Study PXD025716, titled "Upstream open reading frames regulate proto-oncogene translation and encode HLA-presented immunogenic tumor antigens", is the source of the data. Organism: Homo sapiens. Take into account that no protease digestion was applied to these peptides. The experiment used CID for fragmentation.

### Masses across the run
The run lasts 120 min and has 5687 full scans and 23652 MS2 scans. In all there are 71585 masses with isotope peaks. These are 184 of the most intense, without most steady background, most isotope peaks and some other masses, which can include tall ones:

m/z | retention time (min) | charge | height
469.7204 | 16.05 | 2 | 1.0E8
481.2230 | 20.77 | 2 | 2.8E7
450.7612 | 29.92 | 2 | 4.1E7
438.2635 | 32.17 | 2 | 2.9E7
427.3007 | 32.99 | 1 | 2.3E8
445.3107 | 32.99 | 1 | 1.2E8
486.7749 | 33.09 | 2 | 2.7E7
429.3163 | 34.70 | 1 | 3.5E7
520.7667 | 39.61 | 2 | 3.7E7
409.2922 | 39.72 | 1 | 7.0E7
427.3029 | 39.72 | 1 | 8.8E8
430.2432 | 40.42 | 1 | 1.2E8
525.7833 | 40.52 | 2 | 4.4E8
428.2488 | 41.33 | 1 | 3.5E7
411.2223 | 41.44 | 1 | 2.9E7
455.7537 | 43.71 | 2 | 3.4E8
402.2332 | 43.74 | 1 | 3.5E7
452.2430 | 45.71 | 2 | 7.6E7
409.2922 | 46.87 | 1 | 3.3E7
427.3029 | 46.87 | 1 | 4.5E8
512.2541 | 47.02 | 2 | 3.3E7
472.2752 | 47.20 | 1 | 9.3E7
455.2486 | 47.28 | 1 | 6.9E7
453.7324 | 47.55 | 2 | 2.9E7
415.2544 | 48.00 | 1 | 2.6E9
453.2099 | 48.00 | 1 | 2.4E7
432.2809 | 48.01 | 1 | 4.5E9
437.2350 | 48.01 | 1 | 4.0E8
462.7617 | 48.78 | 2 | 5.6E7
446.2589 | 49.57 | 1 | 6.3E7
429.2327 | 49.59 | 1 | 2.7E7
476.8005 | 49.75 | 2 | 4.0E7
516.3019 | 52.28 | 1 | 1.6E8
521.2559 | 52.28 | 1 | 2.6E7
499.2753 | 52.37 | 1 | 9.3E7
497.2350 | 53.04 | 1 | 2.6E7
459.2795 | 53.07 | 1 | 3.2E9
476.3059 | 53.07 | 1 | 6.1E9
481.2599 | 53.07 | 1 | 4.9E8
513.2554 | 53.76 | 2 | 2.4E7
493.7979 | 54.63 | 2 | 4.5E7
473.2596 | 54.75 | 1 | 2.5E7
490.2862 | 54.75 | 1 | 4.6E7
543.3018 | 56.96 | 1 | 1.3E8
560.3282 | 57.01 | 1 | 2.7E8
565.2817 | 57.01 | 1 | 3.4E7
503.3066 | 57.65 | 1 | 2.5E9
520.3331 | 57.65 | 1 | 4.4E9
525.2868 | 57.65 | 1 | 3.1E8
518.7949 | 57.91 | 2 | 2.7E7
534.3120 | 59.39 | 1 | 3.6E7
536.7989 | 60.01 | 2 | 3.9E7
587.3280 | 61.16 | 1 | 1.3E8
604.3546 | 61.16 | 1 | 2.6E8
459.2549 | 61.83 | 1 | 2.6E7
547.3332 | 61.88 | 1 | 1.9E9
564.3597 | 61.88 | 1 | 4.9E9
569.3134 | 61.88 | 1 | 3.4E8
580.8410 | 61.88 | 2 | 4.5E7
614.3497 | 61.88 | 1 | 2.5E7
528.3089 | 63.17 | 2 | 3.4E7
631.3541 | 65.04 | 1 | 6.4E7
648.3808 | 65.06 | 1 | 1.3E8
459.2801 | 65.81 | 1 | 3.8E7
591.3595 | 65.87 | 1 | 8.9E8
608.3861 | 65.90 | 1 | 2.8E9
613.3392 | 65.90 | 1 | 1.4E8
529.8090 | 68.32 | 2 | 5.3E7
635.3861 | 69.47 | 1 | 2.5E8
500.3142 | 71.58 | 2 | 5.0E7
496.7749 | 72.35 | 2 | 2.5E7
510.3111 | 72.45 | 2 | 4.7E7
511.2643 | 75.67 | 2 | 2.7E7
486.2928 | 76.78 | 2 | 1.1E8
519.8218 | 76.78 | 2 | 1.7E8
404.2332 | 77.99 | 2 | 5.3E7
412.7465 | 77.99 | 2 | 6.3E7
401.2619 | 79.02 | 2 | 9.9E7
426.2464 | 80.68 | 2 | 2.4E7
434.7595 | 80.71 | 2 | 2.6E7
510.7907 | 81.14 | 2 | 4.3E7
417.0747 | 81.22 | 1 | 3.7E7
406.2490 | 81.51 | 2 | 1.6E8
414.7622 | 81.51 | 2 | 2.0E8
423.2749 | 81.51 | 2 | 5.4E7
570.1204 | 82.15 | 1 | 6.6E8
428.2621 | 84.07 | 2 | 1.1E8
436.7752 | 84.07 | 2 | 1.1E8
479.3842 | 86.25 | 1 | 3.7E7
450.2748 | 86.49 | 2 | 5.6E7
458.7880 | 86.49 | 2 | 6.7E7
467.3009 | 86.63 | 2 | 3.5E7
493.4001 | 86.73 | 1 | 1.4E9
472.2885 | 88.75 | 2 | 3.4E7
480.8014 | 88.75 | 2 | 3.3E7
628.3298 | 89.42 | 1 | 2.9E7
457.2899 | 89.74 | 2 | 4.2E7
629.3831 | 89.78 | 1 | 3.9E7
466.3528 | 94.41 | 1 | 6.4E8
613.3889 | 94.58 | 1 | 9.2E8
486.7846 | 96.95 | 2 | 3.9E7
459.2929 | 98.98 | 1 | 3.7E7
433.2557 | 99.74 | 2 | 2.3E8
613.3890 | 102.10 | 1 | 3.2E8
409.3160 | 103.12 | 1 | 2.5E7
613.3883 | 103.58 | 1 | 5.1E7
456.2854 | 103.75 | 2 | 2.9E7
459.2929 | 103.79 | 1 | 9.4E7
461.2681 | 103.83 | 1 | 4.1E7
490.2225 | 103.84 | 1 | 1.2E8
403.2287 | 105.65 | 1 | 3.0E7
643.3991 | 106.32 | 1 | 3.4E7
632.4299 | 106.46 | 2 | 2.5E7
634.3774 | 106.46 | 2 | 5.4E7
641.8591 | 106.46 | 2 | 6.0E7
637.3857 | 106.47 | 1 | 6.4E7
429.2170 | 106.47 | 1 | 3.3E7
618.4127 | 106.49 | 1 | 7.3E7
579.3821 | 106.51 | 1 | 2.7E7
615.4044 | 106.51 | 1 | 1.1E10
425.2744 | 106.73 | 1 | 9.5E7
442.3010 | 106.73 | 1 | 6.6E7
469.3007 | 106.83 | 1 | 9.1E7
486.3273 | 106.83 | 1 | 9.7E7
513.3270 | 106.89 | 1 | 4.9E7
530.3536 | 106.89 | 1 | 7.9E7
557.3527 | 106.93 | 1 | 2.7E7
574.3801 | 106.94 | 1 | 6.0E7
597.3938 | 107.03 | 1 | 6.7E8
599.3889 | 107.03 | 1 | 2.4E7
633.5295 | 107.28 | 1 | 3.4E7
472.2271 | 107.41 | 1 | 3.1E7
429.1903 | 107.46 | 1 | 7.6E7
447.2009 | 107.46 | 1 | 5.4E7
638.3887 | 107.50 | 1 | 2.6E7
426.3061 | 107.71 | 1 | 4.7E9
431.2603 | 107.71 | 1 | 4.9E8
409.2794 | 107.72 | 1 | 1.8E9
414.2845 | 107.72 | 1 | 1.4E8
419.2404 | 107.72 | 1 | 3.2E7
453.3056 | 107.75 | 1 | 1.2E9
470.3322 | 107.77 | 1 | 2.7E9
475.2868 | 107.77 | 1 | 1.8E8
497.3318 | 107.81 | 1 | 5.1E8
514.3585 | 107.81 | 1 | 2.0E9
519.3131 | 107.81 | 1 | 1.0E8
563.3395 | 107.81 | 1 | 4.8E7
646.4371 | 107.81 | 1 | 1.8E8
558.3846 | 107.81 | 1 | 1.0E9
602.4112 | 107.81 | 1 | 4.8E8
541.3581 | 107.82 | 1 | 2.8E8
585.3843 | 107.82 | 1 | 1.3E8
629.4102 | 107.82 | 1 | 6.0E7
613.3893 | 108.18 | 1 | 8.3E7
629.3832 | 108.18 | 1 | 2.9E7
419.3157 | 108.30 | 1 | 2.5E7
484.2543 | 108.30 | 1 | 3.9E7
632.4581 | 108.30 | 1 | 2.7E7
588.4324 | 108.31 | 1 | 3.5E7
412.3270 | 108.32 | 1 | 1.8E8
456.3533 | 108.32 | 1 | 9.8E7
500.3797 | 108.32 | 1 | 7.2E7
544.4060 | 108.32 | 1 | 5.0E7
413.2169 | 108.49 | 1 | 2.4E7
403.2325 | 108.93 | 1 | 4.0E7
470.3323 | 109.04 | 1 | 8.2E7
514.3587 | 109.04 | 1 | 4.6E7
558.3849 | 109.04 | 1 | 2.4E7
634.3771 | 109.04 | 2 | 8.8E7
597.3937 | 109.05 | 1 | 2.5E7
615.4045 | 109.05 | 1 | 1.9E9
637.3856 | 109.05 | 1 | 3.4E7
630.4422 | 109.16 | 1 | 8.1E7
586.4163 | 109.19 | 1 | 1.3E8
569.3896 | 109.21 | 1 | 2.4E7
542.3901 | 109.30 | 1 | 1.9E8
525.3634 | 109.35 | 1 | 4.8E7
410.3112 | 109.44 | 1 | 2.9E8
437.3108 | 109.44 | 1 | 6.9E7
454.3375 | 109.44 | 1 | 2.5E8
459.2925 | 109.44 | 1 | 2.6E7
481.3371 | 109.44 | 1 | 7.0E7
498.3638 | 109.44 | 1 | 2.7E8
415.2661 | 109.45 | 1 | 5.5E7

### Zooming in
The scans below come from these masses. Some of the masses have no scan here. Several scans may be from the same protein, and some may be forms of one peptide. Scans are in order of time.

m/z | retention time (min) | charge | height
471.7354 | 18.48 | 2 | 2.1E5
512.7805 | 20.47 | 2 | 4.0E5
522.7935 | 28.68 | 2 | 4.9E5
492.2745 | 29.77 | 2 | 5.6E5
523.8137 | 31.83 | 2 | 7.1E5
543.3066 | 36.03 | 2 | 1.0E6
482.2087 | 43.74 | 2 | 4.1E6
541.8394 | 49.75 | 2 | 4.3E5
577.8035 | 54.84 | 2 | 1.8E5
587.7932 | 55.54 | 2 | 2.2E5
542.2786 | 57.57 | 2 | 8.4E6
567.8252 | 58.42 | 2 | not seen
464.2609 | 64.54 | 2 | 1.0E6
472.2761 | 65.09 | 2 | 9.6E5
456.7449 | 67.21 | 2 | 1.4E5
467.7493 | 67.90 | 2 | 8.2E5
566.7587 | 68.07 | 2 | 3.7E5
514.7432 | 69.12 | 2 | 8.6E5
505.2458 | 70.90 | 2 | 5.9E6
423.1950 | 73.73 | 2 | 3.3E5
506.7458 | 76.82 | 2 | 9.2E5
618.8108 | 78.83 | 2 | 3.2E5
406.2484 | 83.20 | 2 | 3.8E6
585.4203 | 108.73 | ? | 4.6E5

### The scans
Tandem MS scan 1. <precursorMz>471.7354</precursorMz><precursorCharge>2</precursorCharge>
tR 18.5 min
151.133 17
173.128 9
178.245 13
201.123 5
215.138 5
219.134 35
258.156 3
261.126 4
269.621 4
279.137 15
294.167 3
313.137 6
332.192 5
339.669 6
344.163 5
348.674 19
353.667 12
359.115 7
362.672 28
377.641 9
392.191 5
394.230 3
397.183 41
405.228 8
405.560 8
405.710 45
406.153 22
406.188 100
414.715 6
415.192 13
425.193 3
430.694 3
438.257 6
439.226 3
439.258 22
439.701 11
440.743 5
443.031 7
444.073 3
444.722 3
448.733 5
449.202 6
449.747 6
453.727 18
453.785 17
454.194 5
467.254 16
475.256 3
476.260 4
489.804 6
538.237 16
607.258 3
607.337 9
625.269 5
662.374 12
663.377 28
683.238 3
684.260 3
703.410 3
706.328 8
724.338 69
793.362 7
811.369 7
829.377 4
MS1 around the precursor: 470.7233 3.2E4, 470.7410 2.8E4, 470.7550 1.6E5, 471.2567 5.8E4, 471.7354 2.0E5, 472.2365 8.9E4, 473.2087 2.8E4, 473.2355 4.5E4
Ion assignments: y2-18 201.123 | y2 219.134 | b4(2+) 269.621 | b2 294.167 | b5(2+) 313.137 | b6-18(2+) 353.667 | b6(2+) 362.672 | b7-18(2+) 397.183 | b7(2+) 406.188 | b4 538.237 | b5-18 607.258 | b5 625.269 | b6-18 706.328 | b6 724.338 | b7-18 793.362 | b7 811.369
Top hit: HREDSVSL
Conf.: 0.98
Other contenders: none
Protein: Transcription factor 12 (TCF12, Q99081)

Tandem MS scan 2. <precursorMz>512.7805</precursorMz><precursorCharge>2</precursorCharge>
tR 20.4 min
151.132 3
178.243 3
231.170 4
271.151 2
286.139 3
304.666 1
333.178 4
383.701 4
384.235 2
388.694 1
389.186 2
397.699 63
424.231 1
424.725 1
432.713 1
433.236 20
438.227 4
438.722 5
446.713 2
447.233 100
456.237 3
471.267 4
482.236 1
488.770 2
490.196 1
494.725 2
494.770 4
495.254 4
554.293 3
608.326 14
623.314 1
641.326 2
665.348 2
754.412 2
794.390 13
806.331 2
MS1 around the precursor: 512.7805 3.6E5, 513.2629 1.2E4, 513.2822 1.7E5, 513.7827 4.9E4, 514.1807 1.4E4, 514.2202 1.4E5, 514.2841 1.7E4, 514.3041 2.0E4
Ion assignments: y2 231.170 | b2 271.151 | int GEV 286.139 | b5(2+) 304.666 | b6(2+) 333.178 | b3 384.235 | b7-18(2+) 388.694 | b7-17(2+) 389.186 | b7(2+) 397.699 | b8-18(2+) 438.227 | b8-17(2+) 438.722 | b8(2+) 447.233 | b4 471.267 | y5 554.293 | b5 608.326 | y6-18 623.314 | y6 641.326 | b6 665.348 | y7 754.412 | b7 794.390
Top hit: NRISHGEVL
Conf.: 0.99
Other contenders: none
Protein: Serrate RNA effector molecule homolog (SRRT, Q9BXP5)

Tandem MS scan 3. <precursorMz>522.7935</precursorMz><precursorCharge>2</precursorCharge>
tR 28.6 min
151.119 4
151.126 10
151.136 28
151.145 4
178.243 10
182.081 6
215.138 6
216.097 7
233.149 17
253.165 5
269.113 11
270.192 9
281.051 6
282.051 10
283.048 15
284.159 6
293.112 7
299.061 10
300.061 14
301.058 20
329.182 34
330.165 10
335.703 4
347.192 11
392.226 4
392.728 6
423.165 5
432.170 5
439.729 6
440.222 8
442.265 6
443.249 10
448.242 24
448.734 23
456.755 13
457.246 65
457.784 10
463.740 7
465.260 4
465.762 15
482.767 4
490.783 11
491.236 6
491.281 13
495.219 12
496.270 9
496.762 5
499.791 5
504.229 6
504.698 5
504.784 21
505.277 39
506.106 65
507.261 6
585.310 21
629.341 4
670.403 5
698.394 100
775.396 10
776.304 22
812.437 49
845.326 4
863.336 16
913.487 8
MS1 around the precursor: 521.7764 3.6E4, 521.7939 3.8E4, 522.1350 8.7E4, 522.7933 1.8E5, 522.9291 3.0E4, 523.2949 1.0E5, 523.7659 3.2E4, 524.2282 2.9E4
Ion assignments: y2-18 215.138 | int NT 216.097 | y2 233.149 | b2-17 253.165 | b2 270.192 | y3-18 329.182 | y3-17 330.165 | y3 347.192 | y4-18 442.265 | y4-17 443.249 | b8-18(2+) 448.242 | b8-17(2+) 448.734 | b8(2+) 457.246 | b5 585.310 | a6 670.403 | b6 698.394 | y7 775.396 | b7 812.437 | b8 913.487
Top hit: IRSNNINTL
Conf.: 0.99
Other contenders: none
Protein: BBSome complex member BBS2 (BBS2, Q9BXC9)

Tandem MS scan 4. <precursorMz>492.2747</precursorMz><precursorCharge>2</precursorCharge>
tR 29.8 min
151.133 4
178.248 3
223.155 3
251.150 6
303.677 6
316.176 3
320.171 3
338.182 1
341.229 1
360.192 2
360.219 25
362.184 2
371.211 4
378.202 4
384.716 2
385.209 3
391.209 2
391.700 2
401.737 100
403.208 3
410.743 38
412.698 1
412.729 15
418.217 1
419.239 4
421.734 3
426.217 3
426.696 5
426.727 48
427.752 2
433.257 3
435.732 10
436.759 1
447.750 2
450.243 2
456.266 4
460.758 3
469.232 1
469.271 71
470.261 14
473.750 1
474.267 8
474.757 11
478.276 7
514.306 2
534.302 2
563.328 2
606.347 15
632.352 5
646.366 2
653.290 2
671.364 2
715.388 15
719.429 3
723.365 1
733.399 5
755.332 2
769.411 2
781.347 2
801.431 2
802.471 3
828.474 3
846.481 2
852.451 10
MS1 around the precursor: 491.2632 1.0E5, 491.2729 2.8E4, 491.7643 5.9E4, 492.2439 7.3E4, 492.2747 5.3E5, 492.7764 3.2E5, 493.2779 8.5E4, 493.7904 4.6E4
Ion assignments: a2 223.155 | b2 251.150 | y2-18 320.171 | y2 338.182 | b7(2+) 401.737 | y3-18 433.257 | y7(2+) 435.732 | b6 646.366 | y6 733.399 | b7 802.471
Top hit: IHPQGIRY
Conf.: 0.99
Other contenders: none
Protein: Coagulation factor V (F5, P12259)

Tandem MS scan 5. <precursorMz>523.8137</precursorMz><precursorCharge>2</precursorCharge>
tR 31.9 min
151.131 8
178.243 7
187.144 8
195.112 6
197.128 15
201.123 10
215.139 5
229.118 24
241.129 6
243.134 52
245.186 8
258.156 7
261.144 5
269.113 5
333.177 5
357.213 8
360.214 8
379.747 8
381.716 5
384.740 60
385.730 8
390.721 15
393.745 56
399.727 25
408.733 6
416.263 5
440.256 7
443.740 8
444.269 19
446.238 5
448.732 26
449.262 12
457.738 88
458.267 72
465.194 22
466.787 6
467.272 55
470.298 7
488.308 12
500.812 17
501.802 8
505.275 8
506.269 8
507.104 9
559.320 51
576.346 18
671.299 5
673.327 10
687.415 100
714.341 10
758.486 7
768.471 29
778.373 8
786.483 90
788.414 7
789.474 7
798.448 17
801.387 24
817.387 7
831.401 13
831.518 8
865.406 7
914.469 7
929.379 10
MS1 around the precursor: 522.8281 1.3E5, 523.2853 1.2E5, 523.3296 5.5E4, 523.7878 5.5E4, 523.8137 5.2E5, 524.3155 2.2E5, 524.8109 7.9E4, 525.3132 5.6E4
Ion assignments: int TL-28 187.144 | int TL-18 197.128 | int VE-28 201.123 | int TL 215.139 | int VE 229.118 | b2-17 241.129 | y2-18 243.134 | b2 258.156 | y2 261.144 | int KVE 357.213 | y3 360.214 | b7-18(2+) 384.740 | b7(2+) 393.745 | b4 446.238 | b8-18(2+) 449.262 | b8(2+) 458.267 | y4-18 470.298 | y4 488.308 | b5 559.320 | b6 687.415 | a7 758.486 | b7-18 768.471 | b7 786.483 | y7 789.474
Top hit: TRSTLKVEL
Conf.: 0.99
Other contenders: none
Protein: U5 small nuclear ribonucleoprotein 200 kDa helicase (SNRNP200, O75643)
Further peaks fit a co-eluting peptide: TRSQAEQLL [z=2] - y2 245.186 | b6 673.327 | y7 788.414 | b7 801.387 | b8 914.469

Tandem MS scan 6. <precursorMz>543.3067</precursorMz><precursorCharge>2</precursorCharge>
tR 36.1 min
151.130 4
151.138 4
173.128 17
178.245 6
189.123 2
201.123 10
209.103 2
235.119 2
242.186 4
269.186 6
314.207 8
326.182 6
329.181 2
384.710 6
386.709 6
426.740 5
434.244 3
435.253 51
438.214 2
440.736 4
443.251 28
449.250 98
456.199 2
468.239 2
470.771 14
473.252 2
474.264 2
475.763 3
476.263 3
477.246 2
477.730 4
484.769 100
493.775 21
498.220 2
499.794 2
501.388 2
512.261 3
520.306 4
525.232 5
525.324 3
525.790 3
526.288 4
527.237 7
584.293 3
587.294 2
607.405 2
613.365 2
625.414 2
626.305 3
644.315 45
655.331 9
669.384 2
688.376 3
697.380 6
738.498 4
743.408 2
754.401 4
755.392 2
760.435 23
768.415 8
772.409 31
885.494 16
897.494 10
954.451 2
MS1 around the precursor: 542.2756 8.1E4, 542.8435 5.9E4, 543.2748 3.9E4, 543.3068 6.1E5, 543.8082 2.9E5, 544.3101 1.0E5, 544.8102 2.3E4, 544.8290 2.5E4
Ion assignments: a2 173.128 | y2 189.123 | b2 201.123 | int HA 209.103 | int IK 242.186 | b3 314.207 | y3 326.182 | y7(2+) 386.709 | b8-17(2+) 440.736 | y8(2+) 443.251 | b8(2+) 449.250 | int GNFH 456.199 | y4 473.252 | b9-18(2+) 475.763 | b9-18(2+)+i 476.263 | b9(2+) 484.769 | y9(2+) 499.794 | y5 587.294 | b6 613.365 | y6 644.315 | b7-17 743.408 | b7 760.435 | y7 772.409 | y8 885.494 | b8 897.494
Top hit: SLIKGNFHAV
Conf.: 0.99
Other contenders: none
Protein: Protein S100-A8 (S100A8, P05109)

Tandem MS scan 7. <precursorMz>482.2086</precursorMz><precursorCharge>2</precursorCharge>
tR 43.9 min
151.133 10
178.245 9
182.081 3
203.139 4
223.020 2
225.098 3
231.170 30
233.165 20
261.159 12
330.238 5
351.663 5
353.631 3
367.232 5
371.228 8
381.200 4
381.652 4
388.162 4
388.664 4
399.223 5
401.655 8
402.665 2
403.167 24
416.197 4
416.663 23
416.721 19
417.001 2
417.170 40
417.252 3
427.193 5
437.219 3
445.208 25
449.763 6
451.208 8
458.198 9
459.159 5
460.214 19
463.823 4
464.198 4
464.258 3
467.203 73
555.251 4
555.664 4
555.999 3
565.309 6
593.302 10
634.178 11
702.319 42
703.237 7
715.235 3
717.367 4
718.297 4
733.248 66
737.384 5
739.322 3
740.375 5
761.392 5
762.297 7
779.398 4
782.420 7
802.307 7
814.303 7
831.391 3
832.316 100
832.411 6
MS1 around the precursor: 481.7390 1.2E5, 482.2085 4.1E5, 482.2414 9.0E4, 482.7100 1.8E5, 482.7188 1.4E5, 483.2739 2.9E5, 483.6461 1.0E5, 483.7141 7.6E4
Ion assignments: -
Top hit: none found

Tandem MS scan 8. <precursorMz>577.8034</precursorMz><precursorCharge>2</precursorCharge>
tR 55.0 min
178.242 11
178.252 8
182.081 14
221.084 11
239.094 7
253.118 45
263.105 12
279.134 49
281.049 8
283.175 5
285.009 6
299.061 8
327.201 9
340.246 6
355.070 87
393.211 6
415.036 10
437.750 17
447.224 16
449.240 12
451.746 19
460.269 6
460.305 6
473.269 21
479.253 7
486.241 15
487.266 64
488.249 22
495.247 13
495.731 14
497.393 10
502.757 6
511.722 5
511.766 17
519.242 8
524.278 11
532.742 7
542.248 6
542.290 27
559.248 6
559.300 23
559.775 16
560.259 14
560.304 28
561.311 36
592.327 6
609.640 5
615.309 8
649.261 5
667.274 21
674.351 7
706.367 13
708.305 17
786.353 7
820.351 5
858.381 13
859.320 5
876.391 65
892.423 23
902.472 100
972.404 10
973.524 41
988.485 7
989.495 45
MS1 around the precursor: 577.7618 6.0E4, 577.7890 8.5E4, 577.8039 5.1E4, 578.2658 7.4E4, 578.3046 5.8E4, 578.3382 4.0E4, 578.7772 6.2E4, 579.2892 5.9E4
Ion assignments: y1 182.081 | y2 253.118 | b7-18(2+) 393.211 | y4 449.240 | b8(2+) 451.746 | b9(2+) 487.266 | int PHPIN 559.300 | b5 592.327 | b6 706.367 | b9 973.524
Top hit: FPHPINPVAY
Conf.: 0.90
Other contenders: none
Protein: Zinc finger protein GLI2 (GLI2, P10070)

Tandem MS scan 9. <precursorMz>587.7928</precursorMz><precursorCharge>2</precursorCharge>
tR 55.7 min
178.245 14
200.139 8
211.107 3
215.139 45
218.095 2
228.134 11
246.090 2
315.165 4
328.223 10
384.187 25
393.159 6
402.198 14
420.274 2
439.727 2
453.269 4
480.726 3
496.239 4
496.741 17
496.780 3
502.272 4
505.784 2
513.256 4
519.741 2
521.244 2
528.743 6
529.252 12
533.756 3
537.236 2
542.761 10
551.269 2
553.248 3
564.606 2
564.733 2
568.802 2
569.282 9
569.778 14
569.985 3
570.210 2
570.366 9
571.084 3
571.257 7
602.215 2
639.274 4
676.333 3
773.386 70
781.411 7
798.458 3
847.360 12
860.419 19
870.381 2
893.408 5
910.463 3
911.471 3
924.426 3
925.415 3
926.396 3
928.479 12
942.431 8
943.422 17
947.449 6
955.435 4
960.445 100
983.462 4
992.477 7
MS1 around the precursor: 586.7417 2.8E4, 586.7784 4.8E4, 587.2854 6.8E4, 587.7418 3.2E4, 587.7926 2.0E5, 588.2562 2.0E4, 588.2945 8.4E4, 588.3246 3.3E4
Ion assignments: a2 200.139 | b2-17 211.107 | y2 215.139 | b2 228.134 | b3 315.165 | y3 328.223 | b4-18 384.187 | b4 402.198 | y6 676.333 | y7 773.386 | b8 847.360 | y8 860.419 | b9-18 942.431 | b9-17 943.422 | y9 947.449 | b9 960.445
Top hit: NLSSPSNM[Oxidation]LPV
Conf.: 0.99
Other contenders: none
Protein: Clathrin interactor 1 (CLINT1, Q14677)

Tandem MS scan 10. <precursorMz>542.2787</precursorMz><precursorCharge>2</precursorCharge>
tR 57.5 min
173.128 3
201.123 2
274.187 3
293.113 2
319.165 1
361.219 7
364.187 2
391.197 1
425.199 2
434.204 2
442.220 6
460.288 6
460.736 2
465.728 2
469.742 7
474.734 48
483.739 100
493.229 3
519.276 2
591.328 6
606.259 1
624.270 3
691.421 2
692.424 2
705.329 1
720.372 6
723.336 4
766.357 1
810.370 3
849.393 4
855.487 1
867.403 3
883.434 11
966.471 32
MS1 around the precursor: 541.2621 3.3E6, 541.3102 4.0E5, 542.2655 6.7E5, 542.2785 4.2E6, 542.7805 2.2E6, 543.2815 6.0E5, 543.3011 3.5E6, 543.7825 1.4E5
Ion assignments: a2 173.128 | b2 201.123 | y2 274.187 | int YE 293.113 | y3 361.219 | b3 364.187 | y7(2+) 442.220 | y4 460.288 | b8-18(2+) 474.734 | b8(2+) 483.739 | b4 493.229 | y5 591.328 | b5-18 606.259 | b5 624.270 | b6-18 705.329 | y6 720.372 | b6 723.336 | b7 810.370 | y7 883.434 | b8 966.471
Top hit: SLYEMVSRV
Conf.: 0.99
Other contenders: none
Protein: FACT complex subunit SSRP1 (SSRP1, Q08945)

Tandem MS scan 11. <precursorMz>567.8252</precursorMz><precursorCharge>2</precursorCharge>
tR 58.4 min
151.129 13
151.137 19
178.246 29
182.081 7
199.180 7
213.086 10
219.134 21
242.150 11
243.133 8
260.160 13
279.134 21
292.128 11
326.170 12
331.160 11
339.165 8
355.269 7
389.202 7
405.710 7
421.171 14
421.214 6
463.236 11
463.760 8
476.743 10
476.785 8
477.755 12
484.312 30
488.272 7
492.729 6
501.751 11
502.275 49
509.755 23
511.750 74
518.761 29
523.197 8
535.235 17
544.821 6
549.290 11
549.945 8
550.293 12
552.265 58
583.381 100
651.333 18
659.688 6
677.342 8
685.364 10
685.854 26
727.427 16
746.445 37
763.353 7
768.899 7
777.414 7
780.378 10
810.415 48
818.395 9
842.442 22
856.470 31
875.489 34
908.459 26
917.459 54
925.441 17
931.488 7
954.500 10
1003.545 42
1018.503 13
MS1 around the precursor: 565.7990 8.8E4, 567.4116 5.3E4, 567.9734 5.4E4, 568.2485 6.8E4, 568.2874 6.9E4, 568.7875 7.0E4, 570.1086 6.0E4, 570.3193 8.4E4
Ion assignments: y2-18 242.150 | y2-17 243.133 | y2 260.160 | b3 355.269 | y3 389.202 | int YEQ 421.171 | b4 484.312 | b8(2+) 502.275 | y4-17 535.235 | y4 552.265 | b5 583.381 | y5 651.333 | b6 746.445 | y6-17 763.353 | y6 780.378 | b7 875.489 | b8 1003.545
Top hit: KLLEVYEQL
Conf.: 0.99
Other contenders: none
Protein: FYVE, RhoGEF and PH domain-containing protein 3 (FGD3, Q5JSP0)
Further peaks fit a co-eluting peptide: IPDPERVFY [z=2] - y1 182.081 | b3 326.170 | y6 810.415 | y7 925.441 | b8 954.500

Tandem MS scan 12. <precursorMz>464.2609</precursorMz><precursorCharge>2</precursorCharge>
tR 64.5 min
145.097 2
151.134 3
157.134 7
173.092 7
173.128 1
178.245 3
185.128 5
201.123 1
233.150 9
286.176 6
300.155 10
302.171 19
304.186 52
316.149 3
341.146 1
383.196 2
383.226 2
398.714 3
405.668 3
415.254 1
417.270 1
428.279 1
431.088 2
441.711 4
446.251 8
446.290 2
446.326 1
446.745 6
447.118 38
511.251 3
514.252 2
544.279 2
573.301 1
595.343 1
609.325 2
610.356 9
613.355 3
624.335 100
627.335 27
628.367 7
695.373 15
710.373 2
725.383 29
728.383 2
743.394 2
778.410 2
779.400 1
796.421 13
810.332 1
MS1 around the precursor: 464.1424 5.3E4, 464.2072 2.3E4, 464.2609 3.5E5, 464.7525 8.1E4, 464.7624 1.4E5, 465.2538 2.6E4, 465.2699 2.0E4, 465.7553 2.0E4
Ion assignments: int AT-28 145.097 | a2 157.134 | int AT 173.092 | b2 185.128 | y2 233.150 | y3-18 286.176 | b3 300.155 | y3 304.186 | y4 417.270 | b5 511.251 | y6-18 610.356 | b6 624.335 | y6 628.367 | b7 695.373 | y7-18 725.383 | y7 743.394 | b8-18 778.410 | b8-17 779.400 | b8 796.421
Top hit: ALDPNIATL
Conf.: 0.99
Other contenders: none
Protein: Splicing regulatory glutamine/lysine-rich protein 1 (SREK1, Q8WXA9)

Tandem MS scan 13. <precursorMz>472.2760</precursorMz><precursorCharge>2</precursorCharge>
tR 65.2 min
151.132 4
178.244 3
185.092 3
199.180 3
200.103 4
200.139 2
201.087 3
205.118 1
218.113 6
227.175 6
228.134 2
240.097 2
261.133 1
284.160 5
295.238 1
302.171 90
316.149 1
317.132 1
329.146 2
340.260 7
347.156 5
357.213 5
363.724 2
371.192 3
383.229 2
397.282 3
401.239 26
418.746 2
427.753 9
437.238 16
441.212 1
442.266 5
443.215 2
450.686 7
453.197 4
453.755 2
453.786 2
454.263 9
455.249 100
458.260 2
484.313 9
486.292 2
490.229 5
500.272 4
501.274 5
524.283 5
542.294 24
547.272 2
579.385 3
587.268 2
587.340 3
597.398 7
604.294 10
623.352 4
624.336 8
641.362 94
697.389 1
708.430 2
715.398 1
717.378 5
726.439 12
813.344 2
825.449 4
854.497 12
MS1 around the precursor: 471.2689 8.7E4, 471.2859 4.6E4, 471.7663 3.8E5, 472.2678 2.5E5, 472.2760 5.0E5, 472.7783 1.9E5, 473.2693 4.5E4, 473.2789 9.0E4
Ion assignments: a2 199.180 | y2-18 200.103 | y2-17 201.087 | y2 218.113 | b2 227.175 | y3-18 329.146 | b3 340.260 | y3 347.156 | b4 397.282 | y4-17 443.215 | b5 484.313 | y5 547.272 | b6-18 579.385 | y6-17 587.268 | b6 597.398 | y6 604.294 | b7-18 708.430 | y7 717.378 | b7 726.439 | b8 854.497
Top hit: LLIGSLEQA
Conf.: 0.99
Other contenders: none
Protein: Mitochondrial dynamics protein MID49 (MIEF2, Q96C03)

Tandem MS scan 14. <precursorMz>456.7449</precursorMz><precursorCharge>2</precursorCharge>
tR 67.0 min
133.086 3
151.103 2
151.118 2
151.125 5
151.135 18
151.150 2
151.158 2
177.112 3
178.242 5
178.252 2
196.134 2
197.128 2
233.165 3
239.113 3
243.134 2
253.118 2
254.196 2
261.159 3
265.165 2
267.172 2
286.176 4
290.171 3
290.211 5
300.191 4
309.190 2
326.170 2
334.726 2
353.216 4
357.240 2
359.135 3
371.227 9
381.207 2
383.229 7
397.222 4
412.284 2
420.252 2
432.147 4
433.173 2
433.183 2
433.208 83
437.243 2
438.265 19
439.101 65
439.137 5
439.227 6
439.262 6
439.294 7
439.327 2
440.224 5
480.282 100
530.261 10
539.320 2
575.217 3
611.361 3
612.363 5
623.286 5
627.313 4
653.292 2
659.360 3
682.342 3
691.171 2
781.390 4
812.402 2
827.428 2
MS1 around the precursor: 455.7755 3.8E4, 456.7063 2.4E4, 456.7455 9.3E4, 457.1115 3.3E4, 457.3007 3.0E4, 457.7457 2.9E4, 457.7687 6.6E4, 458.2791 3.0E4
Ion assignments: a2 233.165 | b2 261.159 | y3 286.176 | y4 383.229 | b4 433.208 | y5 480.282 | b5 530.261 | b6 627.313 | b8 781.390
Top hit: FLGDPPPGL
Conf.: 0.99
Other contenders: none
Protein: UPF0500 protein C1orf216 (C1orf216, Q8TAB5)

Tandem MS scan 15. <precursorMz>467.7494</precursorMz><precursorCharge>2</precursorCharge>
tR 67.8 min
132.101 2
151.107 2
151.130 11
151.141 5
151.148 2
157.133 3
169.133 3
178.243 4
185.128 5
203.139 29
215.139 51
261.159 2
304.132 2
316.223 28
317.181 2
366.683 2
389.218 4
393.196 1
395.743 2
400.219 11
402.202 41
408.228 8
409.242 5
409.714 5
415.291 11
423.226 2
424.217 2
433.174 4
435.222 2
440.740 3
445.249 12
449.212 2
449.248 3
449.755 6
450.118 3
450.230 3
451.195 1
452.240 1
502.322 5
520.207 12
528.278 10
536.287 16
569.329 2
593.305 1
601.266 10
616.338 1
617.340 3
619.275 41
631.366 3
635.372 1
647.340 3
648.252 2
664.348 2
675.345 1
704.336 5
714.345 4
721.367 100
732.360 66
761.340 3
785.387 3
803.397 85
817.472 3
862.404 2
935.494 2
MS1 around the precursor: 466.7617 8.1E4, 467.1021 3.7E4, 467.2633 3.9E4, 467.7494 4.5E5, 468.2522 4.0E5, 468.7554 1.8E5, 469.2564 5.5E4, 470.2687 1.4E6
Ion assignments: y1 132.101 | y2-18 185.128 | y2 203.139 | b3 304.132 | y3 316.223 | y4 415.291 | b4 433.174 | y5 502.322 | b5 520.207 | b6-18 601.266 | b6 619.275 | y6 631.366 | b7-18 714.345 | b7 732.360 | b8-18 785.387 | b8 803.397
Top hit: GVM[Oxidation]ESVIAL
Conf.: 0.99
Other contenders: none
Protein: Protein unc-45 homolog A (UNC45A, Q9H3U1)

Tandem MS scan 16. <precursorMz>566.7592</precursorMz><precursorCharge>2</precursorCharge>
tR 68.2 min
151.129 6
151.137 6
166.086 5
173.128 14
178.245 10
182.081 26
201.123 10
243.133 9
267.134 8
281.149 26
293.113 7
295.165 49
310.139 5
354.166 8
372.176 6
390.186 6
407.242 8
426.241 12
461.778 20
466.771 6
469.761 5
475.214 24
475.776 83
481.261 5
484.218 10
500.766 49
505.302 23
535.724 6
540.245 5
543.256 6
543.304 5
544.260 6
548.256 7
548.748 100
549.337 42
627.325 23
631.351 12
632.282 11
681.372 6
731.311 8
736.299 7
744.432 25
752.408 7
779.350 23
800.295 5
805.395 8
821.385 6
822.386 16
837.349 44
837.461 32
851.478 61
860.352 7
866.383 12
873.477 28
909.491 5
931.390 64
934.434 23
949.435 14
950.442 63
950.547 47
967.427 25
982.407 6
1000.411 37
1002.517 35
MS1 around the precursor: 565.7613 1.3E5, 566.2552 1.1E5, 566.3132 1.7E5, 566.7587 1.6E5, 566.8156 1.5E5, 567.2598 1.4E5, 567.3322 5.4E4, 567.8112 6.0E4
Ion assignments: y1 166.086 | y2 267.134 | y3 354.166 | b8-18(2+) 475.214 | b8(2+) 484.218 | b5 632.282 | b6 779.350 | b7 866.383 | b8 967.427
Top hit: SHYPFFSTF
Conf.: 0.90
Other contenders: none
Protein: MAP kinase-activating death domain protein (MADD, Q8WXG6)

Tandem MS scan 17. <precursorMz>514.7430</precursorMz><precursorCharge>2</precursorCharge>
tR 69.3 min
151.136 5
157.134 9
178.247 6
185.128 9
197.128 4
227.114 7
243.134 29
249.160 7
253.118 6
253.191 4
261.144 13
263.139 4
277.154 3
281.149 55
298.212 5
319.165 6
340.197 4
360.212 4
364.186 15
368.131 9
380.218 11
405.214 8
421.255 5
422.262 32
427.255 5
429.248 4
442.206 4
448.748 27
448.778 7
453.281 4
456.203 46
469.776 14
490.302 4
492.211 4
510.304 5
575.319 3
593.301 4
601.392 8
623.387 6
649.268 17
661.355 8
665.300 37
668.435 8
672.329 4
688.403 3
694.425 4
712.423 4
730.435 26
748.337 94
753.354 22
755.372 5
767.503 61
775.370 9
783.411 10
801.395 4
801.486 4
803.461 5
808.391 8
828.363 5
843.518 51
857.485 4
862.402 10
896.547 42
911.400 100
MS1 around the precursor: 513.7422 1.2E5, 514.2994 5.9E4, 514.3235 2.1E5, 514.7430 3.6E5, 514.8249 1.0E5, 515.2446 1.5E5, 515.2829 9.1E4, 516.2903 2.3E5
Ion assignments: a2 157.134 | b2 185.128 | y2-18 263.139 | y2 281.149 | y3 380.218 | b6 649.268 | b7 748.337 | b8 911.400
Top hit: ALMADM[Oxidation]VYV
Conf.: 0.65
Other contenders: ALM[Oxidation]ADMVYV - 0.30
Protein: U5 small nuclear ribonucleoprotein 200 kDa helicase (SNRNP200, O75643)
Further peaks fit a co-eluting peptide: ALIEKLVEL [z=2] - y2 261.144 | b3 298.212 | y3 360.212 | b4 427.255 | y5 601.392 | b6 668.435 | y6 730.435 | b7 767.503 | y7 843.518 | b8 896.547

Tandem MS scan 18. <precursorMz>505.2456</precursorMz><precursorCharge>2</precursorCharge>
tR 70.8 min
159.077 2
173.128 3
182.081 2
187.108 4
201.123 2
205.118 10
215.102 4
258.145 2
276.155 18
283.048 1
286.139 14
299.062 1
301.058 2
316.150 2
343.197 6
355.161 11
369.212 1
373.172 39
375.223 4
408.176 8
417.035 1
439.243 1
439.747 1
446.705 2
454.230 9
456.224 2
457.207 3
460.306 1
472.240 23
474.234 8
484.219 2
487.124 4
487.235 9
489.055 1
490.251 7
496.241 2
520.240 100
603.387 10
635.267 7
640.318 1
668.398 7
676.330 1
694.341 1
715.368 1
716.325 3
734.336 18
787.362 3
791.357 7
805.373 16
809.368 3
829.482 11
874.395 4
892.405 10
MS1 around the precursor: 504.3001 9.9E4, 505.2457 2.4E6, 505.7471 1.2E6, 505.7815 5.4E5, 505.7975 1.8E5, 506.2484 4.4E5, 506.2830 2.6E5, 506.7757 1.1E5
Ion assignments: int AS 159.077 | a2 173.128 | y2-18 187.108 | b2 201.123 | y2 205.118 | int DV 215.102 | y3-18 258.145 | y3 276.155 | int LDG 286.139 | b3 316.150 | b4-18 355.161 | b4 373.172 | y4 375.223 | y5-18 472.240 | y5 490.251 | prec-18(2+) 496.241 | b5 520.240 | b6 635.267 | y7-18 676.330 | y7 694.341 | b7-18 716.325 | b7 734.336 | b8-18 787.362 | y8-18 791.357 | b8 805.373 | y8 809.368 | b9-18 874.395 | b9 892.405
Top hit: SLDGFDVASV
Conf.: 0.99
Other contenders: none
Protein: Perilipin-3 (PLIN3, O60664)
Further peaks fit a co-eluting peptide: VPVPPLPEY [z=2] - y1 182.081 | y3 408.176 | b6 603.387 | y6 715.368 | b8 829.482

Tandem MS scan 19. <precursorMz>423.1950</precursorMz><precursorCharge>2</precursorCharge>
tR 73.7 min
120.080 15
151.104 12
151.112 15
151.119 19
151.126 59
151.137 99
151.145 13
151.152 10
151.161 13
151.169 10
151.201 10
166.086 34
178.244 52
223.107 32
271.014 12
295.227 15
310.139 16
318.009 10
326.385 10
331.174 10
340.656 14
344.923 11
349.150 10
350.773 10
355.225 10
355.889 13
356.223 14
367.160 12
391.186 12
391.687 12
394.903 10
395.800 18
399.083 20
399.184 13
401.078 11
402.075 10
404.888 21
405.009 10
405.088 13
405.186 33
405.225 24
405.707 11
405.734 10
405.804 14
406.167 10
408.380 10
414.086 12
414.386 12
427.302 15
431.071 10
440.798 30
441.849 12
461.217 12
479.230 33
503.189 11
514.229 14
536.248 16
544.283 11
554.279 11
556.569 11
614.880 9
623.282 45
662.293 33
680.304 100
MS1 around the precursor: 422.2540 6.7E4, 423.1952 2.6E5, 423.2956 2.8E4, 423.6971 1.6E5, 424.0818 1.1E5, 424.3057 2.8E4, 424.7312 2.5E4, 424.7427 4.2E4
Ion assignments: imm F 120.080 | y1 166.086 | y2 223.107 | y3 310.139 | y4-18 349.150 | y4 367.160 | b4-18 461.217 | b4 479.230 | y5 514.229 | b5 536.248 | b6 623.282 | b7-18 662.293 | b7 680.304
Top hit: FPSFGSGF
Conf.: 0.95
Other contenders: none
Protein: DnaJ homolog subfamily B member 6 (DNAJB6, O75190)

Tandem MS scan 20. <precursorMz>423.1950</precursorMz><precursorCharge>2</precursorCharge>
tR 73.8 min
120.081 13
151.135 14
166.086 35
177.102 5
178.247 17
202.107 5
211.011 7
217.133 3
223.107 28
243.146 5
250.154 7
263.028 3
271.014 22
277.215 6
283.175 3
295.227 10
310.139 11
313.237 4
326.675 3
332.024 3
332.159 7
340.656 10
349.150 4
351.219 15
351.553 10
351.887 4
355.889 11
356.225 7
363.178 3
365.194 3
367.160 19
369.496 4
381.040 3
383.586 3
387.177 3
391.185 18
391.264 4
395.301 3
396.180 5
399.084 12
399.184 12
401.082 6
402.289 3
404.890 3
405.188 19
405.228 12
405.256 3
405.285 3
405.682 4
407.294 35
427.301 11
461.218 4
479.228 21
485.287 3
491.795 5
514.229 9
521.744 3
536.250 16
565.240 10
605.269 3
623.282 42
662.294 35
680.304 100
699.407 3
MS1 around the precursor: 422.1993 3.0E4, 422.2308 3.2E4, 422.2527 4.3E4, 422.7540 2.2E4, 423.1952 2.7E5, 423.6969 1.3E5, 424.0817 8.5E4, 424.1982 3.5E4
The same precursor as scan 19 and at about the same time. The peaks in common include that scan's b5, b6, b7, y1, y2, y3, y4 and y5.
Ion assignments: imm F 120.081 | y1 166.086 | a2 217.133 | y2 223.107 | y3 310.139 | b3 332.159 | y4-18 349.150 | y4 367.160 | b4-18 461.218 | b4 479.228 | y5 514.229 | b5 536.250 | b6-18 605.269 | b6 623.282 | b7-18 662.294 | b7 680.304
Top hit: FPSFGSGF
Conf.: 0.95
Other contenders: none
Protein: DnaJ homolog subfamily B member 6 (DNAJB6, O75190)

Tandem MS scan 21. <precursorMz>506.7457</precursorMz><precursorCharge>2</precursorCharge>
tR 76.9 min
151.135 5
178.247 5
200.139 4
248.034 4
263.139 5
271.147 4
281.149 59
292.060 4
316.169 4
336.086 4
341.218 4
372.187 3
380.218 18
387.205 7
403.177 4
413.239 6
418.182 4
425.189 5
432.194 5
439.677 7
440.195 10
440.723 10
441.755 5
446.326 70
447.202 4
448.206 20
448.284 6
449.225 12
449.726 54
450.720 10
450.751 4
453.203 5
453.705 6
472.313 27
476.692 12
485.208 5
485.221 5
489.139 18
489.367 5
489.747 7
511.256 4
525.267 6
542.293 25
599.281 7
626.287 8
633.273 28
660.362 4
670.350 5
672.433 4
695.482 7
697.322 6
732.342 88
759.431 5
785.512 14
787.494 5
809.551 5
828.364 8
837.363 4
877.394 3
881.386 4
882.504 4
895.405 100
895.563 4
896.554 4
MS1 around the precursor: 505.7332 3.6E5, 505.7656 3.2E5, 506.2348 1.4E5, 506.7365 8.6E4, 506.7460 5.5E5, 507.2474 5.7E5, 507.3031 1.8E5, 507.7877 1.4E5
Ion assignments: y2-18 263.139 | y2 281.149 | b3 316.169 | y3 380.218 | b4 387.205 | y4 511.256 | y5 626.287 | b6 633.273 | y6 697.322 | b7 732.342 | y7 828.364 | b8-18 877.394 | b8 895.405
Top hit: ALMADMVYV
Conf.: 0.99
Other contenders: none
Protein: U5 small nuclear ribonucleoprotein 200 kDa helicase (SNRNP200, O75643)
Further peaks fit a co-eluting peptide: NLLKLIAEV [z=2] - b3 341.218 | y6 672.433 | b6 695.482 | y7 785.512 | b8 895.563

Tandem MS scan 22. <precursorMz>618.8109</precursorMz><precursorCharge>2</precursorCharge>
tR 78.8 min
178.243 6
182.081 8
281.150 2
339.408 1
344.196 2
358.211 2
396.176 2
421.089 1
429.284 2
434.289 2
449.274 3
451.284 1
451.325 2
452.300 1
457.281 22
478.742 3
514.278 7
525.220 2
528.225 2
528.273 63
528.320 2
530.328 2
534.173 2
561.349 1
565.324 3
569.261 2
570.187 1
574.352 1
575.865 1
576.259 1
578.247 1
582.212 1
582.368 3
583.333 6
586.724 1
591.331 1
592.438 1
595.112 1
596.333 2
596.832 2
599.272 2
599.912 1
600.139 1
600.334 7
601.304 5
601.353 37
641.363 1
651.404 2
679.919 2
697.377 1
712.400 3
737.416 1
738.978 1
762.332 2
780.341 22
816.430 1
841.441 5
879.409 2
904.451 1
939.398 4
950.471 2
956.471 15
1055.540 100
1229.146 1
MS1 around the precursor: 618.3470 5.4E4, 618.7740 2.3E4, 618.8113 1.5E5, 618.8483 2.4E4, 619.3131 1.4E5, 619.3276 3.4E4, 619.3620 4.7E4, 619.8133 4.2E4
Ion assignments: y1 182.081 | y2 281.150 | int PFV 344.196 | b3 358.211 | y3 396.176 | a4 429.284 | b4 457.281 | y4 525.220 | y5-18 578.247 | b6 641.363 | b7 712.400 | y7-18 762.332 | y7 780.341 | b8 841.441 | y8 879.409 | b9 956.471 | b10 1055.540
Top hit: LPFVPSAEDVY
Conf.: 0.99
Other contenders: none
Protein: HLA class II histocompatibility antigen, DO alpha chain (HLA-DOA, P06340)

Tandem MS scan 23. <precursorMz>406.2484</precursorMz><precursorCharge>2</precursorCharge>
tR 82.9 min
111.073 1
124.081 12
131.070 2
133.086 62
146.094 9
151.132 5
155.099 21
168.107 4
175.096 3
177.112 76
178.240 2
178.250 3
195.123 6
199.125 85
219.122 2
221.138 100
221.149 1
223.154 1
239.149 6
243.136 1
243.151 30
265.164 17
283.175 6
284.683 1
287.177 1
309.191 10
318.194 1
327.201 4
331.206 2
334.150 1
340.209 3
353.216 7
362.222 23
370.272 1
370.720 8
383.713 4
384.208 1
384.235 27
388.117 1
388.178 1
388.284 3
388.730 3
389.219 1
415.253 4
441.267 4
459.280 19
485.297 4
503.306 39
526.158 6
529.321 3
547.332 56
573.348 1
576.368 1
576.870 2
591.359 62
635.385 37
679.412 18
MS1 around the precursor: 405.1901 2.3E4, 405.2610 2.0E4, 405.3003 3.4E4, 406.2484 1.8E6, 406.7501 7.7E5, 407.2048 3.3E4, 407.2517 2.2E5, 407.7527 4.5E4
Ion assignments: -
Top hit: no confident match

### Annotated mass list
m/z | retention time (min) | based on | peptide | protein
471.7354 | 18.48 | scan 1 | HREDSVSL | TCF12
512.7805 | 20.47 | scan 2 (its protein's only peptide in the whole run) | NRISHGEVL | SRRT (rests on one peptide)
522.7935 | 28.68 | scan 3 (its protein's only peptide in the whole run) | IRSNNINTL | BBS2 (rests on one peptide)
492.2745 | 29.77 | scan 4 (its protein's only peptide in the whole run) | IHPQGIRY | F5 (rests on one peptide)
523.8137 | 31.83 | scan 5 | TRSTLKVEL | SNRNP200
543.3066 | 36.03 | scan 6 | SLIKGNFHAV | S100A8
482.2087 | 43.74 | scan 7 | not assigned | -
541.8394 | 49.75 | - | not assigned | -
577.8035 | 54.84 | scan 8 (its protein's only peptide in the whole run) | FPHPINPVAY | GLI2 (rests on one peptide)
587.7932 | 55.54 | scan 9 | NLSSPSNM[Oxidation]LPV | CLINT1
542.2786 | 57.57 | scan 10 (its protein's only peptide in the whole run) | SLYEMVSRV | SSRP1 (rests on one peptide)
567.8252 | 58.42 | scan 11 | KLLEVYEQL | FGD3
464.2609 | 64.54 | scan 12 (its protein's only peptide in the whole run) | ALDPNIATL | SREK1 (rests on one peptide)
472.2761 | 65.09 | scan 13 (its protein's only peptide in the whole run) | LLIGSLEQA | MIEF2 (rests on one peptide)
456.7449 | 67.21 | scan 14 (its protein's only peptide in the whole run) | FLGDPPPGL | C1orf216 (rests on one peptide)
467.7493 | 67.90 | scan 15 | GVM[Oxidation]ESVIAL | UNC45A
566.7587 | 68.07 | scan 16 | SHYPFFSTF | MADD
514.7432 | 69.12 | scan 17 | ALMADM[Oxidation]VYV (site uncertain) | SNRNP200
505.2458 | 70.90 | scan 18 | SLDGFDVASV | PLIN3
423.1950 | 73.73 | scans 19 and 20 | FPSFGSGF | DNAJB6
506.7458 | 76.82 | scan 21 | ALMADMVYV | SNRNP200
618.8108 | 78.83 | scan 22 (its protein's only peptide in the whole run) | LPFVPSAEDVY | HLA-DOA (rests on one peptide)
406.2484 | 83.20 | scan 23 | not assigned | -
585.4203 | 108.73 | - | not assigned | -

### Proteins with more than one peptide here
- Scans 5, 17 and 21: 2 peptides of U5 small nuclear ribonucleoprotein 200 kDa helicase (SNRNP200, O75643). These scans cover residues 1076-1084 and 1194-1202 of its 2136 residues.